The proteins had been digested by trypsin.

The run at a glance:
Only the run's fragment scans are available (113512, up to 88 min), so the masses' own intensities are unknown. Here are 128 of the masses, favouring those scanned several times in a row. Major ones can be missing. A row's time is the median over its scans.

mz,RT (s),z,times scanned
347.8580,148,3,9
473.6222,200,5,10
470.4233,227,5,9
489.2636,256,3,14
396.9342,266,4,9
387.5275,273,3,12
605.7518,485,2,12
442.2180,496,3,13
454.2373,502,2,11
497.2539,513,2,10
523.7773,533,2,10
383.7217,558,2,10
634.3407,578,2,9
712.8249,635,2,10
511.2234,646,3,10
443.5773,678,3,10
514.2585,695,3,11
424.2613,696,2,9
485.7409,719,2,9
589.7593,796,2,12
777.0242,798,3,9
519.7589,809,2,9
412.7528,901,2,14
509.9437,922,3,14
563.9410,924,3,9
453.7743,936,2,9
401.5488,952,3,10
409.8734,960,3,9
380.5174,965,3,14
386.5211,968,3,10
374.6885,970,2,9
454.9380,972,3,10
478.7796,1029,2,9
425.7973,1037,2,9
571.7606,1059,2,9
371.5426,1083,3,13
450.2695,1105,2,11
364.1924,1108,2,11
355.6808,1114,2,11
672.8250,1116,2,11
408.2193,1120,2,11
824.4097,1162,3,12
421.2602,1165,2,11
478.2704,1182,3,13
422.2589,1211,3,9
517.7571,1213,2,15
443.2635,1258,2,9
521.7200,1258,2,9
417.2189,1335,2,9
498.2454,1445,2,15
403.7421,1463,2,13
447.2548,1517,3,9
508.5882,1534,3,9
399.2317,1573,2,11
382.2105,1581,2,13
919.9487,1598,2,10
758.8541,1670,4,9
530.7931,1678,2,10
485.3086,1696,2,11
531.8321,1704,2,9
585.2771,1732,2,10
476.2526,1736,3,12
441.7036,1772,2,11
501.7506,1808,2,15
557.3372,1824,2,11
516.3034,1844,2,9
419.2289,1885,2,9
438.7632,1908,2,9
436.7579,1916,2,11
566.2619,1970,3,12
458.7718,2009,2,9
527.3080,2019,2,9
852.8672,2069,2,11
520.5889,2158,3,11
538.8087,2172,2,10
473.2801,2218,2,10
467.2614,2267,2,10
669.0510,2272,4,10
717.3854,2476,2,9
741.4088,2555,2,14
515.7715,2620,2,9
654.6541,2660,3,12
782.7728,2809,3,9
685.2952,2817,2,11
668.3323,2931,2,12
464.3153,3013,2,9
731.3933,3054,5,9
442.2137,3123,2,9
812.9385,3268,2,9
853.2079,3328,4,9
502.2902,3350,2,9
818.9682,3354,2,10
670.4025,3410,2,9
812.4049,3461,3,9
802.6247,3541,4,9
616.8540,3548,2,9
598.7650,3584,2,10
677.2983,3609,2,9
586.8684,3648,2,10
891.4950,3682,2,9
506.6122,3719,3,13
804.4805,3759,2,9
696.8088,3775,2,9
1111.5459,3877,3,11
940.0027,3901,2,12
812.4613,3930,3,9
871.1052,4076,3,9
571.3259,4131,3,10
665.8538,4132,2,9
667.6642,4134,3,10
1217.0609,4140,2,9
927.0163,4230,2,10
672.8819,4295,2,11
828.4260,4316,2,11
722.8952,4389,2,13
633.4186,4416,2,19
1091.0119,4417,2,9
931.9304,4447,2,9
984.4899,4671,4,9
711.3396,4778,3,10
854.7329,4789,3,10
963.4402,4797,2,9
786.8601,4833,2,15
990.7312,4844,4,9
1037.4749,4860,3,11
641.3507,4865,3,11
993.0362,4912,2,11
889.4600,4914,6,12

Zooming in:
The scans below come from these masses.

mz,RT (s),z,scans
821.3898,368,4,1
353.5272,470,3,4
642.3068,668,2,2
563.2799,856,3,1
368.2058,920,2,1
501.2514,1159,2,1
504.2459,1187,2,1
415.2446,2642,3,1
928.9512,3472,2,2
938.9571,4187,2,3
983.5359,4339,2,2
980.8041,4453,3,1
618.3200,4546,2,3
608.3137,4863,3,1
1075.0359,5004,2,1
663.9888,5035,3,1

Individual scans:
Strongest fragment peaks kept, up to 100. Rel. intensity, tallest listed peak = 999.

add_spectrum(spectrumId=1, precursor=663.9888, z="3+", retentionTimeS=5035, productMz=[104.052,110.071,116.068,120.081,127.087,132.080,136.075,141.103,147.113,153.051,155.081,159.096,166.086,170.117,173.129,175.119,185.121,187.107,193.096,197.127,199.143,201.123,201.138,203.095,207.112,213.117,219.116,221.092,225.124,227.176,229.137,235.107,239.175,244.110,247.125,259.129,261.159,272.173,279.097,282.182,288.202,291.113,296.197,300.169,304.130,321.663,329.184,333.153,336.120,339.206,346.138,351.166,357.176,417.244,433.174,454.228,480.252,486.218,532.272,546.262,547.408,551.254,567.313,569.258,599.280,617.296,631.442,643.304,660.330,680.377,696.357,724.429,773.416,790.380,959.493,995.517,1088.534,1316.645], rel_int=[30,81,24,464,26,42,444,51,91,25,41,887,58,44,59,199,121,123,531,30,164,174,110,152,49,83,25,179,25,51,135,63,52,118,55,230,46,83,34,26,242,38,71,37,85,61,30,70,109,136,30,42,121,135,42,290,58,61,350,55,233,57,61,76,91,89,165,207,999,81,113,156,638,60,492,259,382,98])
Fragment ions: {"immonium Y": 136.075, "y1": 175.119, "a2": 193.096, "b2": 221.092, "int YD": 279.097, "y2": 288.202, "int WL": 300.169, "y5-18^2": 321.663, "b3": 336.120, "int LQD": 357.176, "y3": 417.244, "b4": 433.174, "int DPLQ": 454.228, "y7^2": 480.252, "int QDIE": 486.218, "y4": 532.272, "b5": 546.262, "int PLQDI": 567.313, "y5-17": 643.304, "y5": 660.330, "int PLQDIE": 696.357, "y6": 773.416, "y7": 959.493, "y8": 1088.534, "y10": 1316.645}
Potential peptides:
1. GYDPLQDIEWLQDEIR, very high

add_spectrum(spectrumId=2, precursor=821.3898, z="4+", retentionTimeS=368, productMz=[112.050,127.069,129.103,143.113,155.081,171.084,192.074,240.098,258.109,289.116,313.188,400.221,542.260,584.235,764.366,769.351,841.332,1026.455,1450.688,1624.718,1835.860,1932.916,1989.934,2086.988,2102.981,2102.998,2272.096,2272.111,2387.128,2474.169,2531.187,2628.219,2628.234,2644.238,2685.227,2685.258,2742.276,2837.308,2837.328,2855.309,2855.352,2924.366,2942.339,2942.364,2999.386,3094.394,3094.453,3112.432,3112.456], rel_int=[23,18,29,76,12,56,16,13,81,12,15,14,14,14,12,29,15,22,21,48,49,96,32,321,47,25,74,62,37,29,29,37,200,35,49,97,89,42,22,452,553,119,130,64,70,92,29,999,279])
Fragment ions: {"int GP": 155.081, "int P(+15.99)GS-18": 240.098, "int P(+15.99)GS": 258.109, "int PGSDGK": 542.260, "y19": 1835.860, "y20": 1932.916, "y21": 1989.934, "y22": 2086.988, "y24": 2272.111, "y25": 2387.128, "y26": 2474.169, "y27": 2531.187, "y28": 2628.234, "y29": 2685.258, "y30": 2742.276, "y31-18": 2837.328, "y31": 2855.352, "y32-18": 2924.366, "y32": 2942.364, "y33": 2999.386, "y34-18": 3094.394, "y34": 3112.432}
Potential peptides:
1. GIP(+15.99)GSP(+15.99)GGPGSDGKPGPP(+15.99)GSQGETGRP(+15.99)GPP(+15.99)GSPGPR, very low
2. GIP(+15.99)GSP(+15.99)GGPGSDGKPGPP(+15.99)GSQGETGRP(+15.99)GPPGSP(+15.99)GPR, very low
Localization is not certain.

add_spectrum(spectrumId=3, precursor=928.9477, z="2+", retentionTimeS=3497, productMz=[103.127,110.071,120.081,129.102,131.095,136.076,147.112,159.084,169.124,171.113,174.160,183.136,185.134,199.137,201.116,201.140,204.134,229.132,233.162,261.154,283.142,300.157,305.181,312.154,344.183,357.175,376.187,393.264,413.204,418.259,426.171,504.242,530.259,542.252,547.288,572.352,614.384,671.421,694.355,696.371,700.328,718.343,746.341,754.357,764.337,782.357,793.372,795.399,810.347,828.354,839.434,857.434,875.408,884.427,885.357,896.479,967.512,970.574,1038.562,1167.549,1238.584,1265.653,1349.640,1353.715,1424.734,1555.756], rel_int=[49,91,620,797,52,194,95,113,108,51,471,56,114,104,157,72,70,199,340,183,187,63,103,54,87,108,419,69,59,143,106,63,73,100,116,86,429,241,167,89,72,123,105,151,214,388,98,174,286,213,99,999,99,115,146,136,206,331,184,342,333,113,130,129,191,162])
Fragment ions: {"immonium F": 120.081, "y1-18": 129.102, "y1": 147.112, "y2": 204.134, "a2": 233.162, "y3": 305.181, "b3": 376.187, "y5-17": 530.259, "y5": 547.288, "y6": 694.355, "y7": 795.399, "y10": 1167.549, "y11": 1238.584}
Potential peptides:
1. FIDLQ(+0.98)AGWETFQNTGK as its M+1 isotope, moderate
2. FIDLQAGWETFQNTGK as its M+2 isotope, very low
The extra dalton could be deamidation or an isotope peak.

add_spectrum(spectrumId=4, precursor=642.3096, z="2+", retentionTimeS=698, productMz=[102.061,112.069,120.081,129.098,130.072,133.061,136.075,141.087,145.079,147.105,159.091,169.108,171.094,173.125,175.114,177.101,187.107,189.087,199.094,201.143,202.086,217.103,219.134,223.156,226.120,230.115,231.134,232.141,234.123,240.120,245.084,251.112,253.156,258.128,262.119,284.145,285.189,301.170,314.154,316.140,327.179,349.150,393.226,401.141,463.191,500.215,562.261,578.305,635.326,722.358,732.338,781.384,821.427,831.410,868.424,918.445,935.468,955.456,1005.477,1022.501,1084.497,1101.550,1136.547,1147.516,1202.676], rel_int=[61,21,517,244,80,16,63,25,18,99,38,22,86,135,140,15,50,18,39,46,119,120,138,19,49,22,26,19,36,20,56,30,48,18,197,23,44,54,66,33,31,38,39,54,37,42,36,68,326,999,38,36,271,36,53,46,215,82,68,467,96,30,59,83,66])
Fragment ions: {"immonium F": 120.081, "int VS": 187.107, "a2": 234.123, "b2": 262.119, "b3": 349.150, "y3": 393.226, "b4": 463.191, "b5": 562.261, "y5": 578.305, "y6": 635.326, "y7": 722.358, "y8": 821.427, "y9-17": 918.445, "y9": 935.468, "y10-17": 1005.477, "y10": 1022.501, "y11": 1136.547}
Potential peptides:
1. FNSNVSGGQAFR, very high

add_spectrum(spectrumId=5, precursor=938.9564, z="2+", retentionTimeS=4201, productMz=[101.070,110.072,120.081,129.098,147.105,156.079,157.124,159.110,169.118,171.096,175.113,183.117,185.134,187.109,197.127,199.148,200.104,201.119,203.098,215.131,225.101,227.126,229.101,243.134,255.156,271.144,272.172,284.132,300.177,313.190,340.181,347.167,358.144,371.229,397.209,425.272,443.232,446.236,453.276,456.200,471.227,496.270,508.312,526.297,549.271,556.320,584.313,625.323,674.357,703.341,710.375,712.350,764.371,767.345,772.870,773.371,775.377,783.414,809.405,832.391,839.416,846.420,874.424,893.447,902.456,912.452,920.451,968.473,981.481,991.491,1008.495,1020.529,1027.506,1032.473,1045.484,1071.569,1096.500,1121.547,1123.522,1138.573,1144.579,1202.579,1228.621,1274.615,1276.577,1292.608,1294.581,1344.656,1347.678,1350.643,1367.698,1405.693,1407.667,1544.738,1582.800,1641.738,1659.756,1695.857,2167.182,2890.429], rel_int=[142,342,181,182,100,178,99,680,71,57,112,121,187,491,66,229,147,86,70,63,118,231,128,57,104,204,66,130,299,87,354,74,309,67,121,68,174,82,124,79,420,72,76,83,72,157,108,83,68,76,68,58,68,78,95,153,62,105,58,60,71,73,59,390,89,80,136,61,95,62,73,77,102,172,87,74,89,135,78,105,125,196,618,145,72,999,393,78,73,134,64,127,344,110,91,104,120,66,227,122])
Fragment ions: no ion series assigned
Potential peptides: none found

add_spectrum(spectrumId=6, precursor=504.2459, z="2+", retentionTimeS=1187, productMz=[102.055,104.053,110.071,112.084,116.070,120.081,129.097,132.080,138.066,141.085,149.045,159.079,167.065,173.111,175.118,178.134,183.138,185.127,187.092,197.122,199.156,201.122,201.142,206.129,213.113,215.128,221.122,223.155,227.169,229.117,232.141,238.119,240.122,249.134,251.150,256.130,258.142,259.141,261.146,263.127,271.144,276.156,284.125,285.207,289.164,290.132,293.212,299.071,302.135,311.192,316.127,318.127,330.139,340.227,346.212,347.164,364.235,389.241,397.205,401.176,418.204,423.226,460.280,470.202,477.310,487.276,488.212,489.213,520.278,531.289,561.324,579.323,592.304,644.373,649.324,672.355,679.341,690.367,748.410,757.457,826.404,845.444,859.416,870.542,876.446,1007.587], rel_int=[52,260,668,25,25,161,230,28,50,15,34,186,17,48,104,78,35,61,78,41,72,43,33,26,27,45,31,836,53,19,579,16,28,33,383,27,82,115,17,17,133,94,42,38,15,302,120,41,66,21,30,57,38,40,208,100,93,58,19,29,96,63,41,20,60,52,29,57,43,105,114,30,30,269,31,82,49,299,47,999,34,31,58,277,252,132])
Fragment ions: {"immonium E": 102.055, "immonium M": 104.053, "y2-18": 258.142, "y2": 276.156, "a2": 290.132, "b2": 318.127, "y3": 389.241, "y4": 460.280, "y5": 561.324, "y6-18": 672.355, "y6": 690.367, "y7-17": 859.416, "y7": 876.446}
Potential peptides:
1. MWETAIEK, very high
Another precursor seems to contribute: HIILLADGR (2+), giving y1 175.118, y2 232.141, b2 251.150, b3 364.235, y4 418.204, y5 531.289, y6 644.373, y7 757.457, y8 870.542

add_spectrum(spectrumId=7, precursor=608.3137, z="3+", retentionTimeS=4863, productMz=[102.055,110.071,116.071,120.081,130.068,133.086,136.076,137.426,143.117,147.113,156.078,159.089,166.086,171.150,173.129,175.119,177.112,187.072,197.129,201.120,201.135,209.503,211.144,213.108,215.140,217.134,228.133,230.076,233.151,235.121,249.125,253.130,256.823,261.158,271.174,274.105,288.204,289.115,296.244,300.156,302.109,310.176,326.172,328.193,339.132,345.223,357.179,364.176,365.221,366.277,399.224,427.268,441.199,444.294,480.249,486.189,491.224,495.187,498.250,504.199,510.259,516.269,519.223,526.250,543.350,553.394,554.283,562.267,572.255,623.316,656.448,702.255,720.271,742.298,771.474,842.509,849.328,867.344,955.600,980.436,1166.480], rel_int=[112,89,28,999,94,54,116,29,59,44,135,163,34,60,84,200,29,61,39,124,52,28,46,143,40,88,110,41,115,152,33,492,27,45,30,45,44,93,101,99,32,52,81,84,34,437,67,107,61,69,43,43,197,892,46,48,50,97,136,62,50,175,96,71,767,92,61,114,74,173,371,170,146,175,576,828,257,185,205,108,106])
Fragment ions: no ion series assigned
Potential peptides: none found

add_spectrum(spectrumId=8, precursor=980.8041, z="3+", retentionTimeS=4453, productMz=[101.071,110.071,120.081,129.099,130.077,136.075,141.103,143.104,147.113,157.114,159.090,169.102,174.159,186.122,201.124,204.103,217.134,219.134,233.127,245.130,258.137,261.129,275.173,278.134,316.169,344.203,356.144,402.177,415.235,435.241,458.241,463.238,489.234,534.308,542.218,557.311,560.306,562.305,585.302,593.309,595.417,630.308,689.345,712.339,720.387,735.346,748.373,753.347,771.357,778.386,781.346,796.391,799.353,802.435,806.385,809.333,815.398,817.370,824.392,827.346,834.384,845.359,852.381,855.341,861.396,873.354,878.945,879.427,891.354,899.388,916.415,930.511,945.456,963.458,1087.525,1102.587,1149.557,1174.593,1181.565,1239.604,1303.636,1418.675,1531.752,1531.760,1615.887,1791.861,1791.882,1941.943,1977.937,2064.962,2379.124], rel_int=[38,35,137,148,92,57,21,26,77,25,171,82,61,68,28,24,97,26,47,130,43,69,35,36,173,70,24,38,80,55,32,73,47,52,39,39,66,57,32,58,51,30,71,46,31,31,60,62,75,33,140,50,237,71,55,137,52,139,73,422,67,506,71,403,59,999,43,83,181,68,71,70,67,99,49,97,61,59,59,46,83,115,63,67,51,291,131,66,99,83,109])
Fragment ions: {"immonium Q": 101.071, "immonium F": 120.081, "immonium Y": 136.075, "y1": 147.113, "immonium W": 159.090, "a2": 217.134, "b2": 245.130, "y2": 275.173, "b3": 316.169, "int WQS": 402.177, "int PAFV": 415.235, "a4": 435.241, "b4": 463.238, "int PYLD": 489.234, "a5": 534.308, "y5": 560.306, "b5": 562.305, "y6": 689.345, "a6": 720.387, "b6": 748.373, "y7": 802.435, "y8": 930.511, "b8-18": 945.456, "b8": 963.458, "b9": 1149.557, "y10": 1174.593, "y19-17^2": 1181.565, "y20^2": 1239.604, "y11": 1303.636, "y12": 1418.675, "y13": 1531.752, "y15": 1791.861, "y16": 1977.937, "y17": 2064.962, "y19": 2379.124}
Potential peptides:
1. FPAFVWQSWPYLDEDEKLEGDLQK, very high

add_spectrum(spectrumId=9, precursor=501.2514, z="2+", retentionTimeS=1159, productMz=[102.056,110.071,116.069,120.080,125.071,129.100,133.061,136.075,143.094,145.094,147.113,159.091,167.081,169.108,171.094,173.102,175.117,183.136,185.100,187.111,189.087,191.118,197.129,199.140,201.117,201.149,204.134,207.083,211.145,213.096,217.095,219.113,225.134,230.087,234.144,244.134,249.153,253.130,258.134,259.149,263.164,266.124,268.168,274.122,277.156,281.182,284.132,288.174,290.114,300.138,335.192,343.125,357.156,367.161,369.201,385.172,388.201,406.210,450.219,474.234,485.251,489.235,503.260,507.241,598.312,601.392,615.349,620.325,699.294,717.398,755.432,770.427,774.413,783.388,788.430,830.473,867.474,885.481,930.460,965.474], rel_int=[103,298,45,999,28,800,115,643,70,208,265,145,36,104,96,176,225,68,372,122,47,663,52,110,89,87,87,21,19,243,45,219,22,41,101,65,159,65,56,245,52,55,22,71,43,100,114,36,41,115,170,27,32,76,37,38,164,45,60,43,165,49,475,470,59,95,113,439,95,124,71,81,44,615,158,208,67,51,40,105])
Fragment ions: {"immonium F": 120.080, "immonium Y": 136.075, "y1": 147.113, "a2": 191.118, "b2": 219.113, "y2": 234.144, "y3": 335.192, "y4": 450.219, "y5-18": 489.235, "y5": 507.241, "y6": 620.325, "y7": 783.388, "y8": 930.460}
Potential peptides:
1. AFYLGDTSK, very high

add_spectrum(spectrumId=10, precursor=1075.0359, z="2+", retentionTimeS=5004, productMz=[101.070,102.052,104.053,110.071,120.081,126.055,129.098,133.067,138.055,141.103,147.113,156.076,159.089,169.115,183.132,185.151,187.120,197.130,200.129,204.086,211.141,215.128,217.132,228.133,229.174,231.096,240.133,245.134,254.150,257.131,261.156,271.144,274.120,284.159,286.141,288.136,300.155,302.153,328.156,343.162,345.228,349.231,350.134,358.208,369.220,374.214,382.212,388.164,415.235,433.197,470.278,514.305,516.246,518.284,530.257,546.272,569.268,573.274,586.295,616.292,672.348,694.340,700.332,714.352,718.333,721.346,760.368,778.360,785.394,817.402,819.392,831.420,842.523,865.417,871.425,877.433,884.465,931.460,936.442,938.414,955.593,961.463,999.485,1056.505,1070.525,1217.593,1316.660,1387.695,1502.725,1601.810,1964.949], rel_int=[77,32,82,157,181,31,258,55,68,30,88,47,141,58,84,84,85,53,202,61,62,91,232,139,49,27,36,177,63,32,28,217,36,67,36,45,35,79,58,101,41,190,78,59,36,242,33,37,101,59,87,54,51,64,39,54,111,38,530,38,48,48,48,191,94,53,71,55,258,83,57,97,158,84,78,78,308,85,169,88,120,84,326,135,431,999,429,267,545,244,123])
Fragment ions: {"immonium Q": 101.070, "immonium M": 104.053, "immonium F": 120.081, "b2": 245.134, "int VDA": 286.141, "int GMV": 288.136, "int IGM": 302.153, "y3": 374.214, "b4": 415.235, "a5": 518.284, "b5": 546.272, "y5-17": 569.268, "y5": 586.295, "y13^2": 694.340, "y6": 714.352, "b7": 760.368, "y7": 785.394, "b8": 831.420, "y8": 884.465, "y9": 999.485, "y10": 1070.525, "y11": 1217.593, "y12": 1316.660, "y13": 1387.695, "y14": 1502.725, "y15": 1601.810}
Potential peptides:
1. MLIGMVDAVFADVAQPDQAR as its M+2 isotope, very high

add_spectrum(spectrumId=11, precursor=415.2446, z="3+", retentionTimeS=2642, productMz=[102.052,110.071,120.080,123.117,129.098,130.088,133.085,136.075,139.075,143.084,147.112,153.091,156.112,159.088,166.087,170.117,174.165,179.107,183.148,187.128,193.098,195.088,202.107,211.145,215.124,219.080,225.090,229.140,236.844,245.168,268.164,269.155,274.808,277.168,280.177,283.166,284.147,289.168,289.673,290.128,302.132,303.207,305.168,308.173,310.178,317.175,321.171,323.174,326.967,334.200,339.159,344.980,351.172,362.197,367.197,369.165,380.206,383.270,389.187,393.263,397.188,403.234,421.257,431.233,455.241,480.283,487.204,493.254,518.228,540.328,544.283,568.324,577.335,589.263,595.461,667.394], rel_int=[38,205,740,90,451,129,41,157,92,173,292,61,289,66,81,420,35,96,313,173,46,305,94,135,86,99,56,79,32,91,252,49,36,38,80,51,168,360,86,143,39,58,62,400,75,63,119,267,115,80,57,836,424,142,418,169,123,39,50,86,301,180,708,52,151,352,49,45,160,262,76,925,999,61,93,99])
Fragment ions: {"immonium H": 110.071, "immonium F": 120.080, "y1-17": 130.088, "immonium Y": 136.075, "y1": 147.112, "int PL-28": 183.148, "b2": 195.088, "int PL": 211.145, "int PLG": 268.164, "a3": 280.177, "y5^2": 289.168, "b3": 308.173, "y2": 310.178, "b6^2": 334.200, "y3": 367.197, "a4": 393.263, "b4": 421.257, "y4": 480.283, "a5": 540.328, "b5": 568.324, "y5": 577.335, "b6": 667.394}
Potential peptides:
1. HGIIFVPLGYK, very high

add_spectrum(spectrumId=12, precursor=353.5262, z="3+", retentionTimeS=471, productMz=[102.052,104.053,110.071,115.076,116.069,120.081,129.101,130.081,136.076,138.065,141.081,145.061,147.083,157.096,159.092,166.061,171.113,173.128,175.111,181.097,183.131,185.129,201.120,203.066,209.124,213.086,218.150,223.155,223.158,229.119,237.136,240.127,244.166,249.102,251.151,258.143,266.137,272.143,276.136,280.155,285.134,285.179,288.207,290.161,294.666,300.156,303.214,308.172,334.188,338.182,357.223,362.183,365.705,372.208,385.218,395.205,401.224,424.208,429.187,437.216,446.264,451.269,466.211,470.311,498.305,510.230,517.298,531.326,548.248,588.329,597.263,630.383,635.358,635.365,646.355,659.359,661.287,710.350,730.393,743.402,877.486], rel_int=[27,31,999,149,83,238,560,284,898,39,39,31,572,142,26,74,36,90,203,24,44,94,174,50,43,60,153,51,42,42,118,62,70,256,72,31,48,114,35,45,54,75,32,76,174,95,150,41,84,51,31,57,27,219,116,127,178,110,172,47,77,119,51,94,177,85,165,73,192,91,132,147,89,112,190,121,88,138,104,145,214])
Fragment ions: {"immonium H": 110.071, "immonium Y": 136.076, "b2": 145.061, "b3": 258.143, "y2": 288.207, "y4^2": 294.666, "y6^2": 365.705, "y7^2": 401.224, "y3": 451.269, "y4": 588.329, "y5": 659.359, "y6": 730.393}
Potential peptides:
1. GSIAAAHYIR, moderate

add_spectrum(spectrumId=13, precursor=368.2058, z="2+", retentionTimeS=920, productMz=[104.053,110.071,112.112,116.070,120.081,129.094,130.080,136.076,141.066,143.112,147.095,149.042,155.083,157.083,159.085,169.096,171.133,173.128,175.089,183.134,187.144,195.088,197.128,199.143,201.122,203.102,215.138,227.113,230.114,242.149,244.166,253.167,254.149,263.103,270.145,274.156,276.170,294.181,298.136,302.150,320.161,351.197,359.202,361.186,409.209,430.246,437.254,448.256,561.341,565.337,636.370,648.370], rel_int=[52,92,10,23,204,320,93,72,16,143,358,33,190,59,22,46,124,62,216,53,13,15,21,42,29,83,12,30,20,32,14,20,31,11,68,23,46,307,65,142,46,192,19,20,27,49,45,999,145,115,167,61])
Fragment ions: {"immonium F": 120.081, "b3-18": 270.145, "y2-18": 276.170, "y2": 294.181, "int PGF": 302.150, "y3": 351.197, "p-18^2": 359.202, "y4-18": 430.246, "y4": 448.256, "y5": 561.341, "y6": 648.370}
Potential peptides:
1. SSIPGFK, very high

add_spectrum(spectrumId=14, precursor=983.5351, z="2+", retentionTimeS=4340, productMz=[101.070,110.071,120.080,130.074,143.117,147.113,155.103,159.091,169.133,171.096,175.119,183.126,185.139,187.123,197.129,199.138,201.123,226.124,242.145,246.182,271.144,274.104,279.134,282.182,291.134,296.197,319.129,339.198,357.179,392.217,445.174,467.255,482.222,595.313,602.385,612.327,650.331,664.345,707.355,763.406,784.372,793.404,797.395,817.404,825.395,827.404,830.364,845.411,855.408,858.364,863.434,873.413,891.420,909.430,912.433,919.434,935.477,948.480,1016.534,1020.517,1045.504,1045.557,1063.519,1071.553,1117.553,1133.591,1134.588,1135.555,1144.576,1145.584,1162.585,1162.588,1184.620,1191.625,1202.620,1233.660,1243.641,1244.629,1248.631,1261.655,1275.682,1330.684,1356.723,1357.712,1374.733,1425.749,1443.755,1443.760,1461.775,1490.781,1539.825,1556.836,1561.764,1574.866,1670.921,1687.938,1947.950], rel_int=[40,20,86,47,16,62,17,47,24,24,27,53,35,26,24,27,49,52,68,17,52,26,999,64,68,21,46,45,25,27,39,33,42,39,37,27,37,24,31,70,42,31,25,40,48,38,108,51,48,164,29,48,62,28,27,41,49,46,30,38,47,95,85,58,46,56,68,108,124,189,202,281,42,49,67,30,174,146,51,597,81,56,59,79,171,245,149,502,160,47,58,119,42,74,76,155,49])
Fragment ions: {"a1": 101.070, "immonium H": 110.071, "int IS": 201.123, "y2": 279.134, "b3": 357.179, "y3": 392.217, "b5-17": 482.222, "b6-17": 595.313, "b6": 612.327, "b9": 948.480, "b10-18": 1045.504, "b10": 1063.519, "a11": 1134.588, "b11-18": 1144.576, "b11": 1162.585, "a12": 1233.660, "b12-18": 1243.641, "b12-17": 1244.629, "b12": 1261.655, "b13-18": 1356.723, "b13-17": 1357.712, "b13": 1374.733, "b14-18": 1443.760, "b14": 1461.775, "b15-18": 1556.836, "b15": 1574.866, "b16-17": 1670.921, "b16": 1687.938}
Potential peptides:
1. QLDAALAQHDVVISLIPY, very high

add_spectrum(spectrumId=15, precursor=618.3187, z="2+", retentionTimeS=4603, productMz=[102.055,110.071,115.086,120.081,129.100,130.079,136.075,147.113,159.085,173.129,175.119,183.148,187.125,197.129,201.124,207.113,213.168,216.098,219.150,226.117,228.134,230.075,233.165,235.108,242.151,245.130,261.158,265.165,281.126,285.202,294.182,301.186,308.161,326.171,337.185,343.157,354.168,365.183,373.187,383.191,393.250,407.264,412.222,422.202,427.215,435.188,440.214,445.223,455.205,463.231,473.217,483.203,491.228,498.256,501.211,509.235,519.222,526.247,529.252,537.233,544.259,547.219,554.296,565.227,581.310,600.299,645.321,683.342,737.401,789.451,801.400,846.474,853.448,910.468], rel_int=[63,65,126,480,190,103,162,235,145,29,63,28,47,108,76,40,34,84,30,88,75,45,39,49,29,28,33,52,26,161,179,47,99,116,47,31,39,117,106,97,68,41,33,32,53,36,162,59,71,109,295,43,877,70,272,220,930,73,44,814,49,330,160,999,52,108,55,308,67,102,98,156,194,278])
Fragment ions: {"immonium E": 102.055, "immonium F": 120.081, "y1-18": 129.100, "y1": 147.113, "a2": 197.129, "b2-18": 207.113, "int TGG": 216.098, "int GGI": 228.134, "y2": 294.182, "b3-18": 308.161, "b3": 326.171, "b4-18": 365.183, "b4": 383.191, "y3": 407.264, "b5-18": 422.202, "b5": 440.214, "y4": 554.296, "y5": 683.342, "y7-64": 789.451, "y8-64": 846.474, "y7": 853.448, "y8": 910.468}
Potential peptides:
1. (-17.03)-QLTGGIEM(+15.99)LFK, very high

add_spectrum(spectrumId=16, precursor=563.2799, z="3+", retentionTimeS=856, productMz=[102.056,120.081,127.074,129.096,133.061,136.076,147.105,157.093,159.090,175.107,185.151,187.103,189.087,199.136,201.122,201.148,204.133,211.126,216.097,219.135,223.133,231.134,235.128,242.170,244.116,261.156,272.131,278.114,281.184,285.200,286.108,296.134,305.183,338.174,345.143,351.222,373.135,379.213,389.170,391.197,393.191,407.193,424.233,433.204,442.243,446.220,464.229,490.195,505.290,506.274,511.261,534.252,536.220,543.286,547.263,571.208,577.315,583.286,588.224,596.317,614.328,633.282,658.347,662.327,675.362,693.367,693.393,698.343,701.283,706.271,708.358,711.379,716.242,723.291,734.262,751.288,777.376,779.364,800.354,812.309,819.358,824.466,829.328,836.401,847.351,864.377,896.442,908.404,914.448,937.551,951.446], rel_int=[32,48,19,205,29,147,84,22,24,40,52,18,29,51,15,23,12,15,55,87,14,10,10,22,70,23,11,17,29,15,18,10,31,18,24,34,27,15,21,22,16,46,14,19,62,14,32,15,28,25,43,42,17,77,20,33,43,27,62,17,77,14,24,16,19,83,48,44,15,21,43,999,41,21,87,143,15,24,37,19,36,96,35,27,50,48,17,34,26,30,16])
Fragment ions: {"immonium E": 102.056, "immonium Y": 136.076, "b2": 216.097, "y2-17": 231.134, "int NY": 278.114, "int THG": 296.134, "y3": 305.183, "b3": 345.143, "int NEE": 373.135, "int NYL": 391.197, "y4-18": 424.233, "y4": 442.243, "int PATHG": 464.229, "y5": 543.286, "b5-17": 571.208, "b5": 588.224, "y6-18": 596.317, "y6": 614.328, "y7-18": 693.367, "y7": 711.379, "b6-17": 734.262, "b6": 751.288, "y8": 824.466, "b7-17": 847.351, "b7": 864.377, "y9": 937.551}
Potential peptides:
1. TNEENYLIPATHGTK, very high

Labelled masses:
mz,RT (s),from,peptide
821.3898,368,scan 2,GIP(+15.99)GSP(+15.99)GGPGSDGKPGPP(+15.99)GSQGETGRP(+15.99)GPP(+15.99)GSPGPR (only a guess)
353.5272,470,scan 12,GSIAAAHYIR (uncertain)
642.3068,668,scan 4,FNSNVSGGQAFR
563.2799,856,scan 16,TNEENYLIPATHGTK
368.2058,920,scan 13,SSIPGFK
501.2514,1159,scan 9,AFYLGDTSK
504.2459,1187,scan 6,MWETAIEK
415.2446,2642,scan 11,HGIIFVPLGYK
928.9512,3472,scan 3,FIDLQ(+0.98)AGWETFQNTGK as its M+1 isotope (uncertain)
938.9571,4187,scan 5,unknown
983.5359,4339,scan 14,QLDAALAQHDVVISLIPY
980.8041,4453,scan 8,FPAFVWQSWPYLDEDEKLEGDLQK
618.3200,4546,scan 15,(-17.03)-QLTGGIEM(+15.99)LFK
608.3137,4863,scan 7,unknown
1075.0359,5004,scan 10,MLIGMVDAVFADVAQPDQAR as its M+2 isotope
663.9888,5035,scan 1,GYDPLQDIEWLQDEIR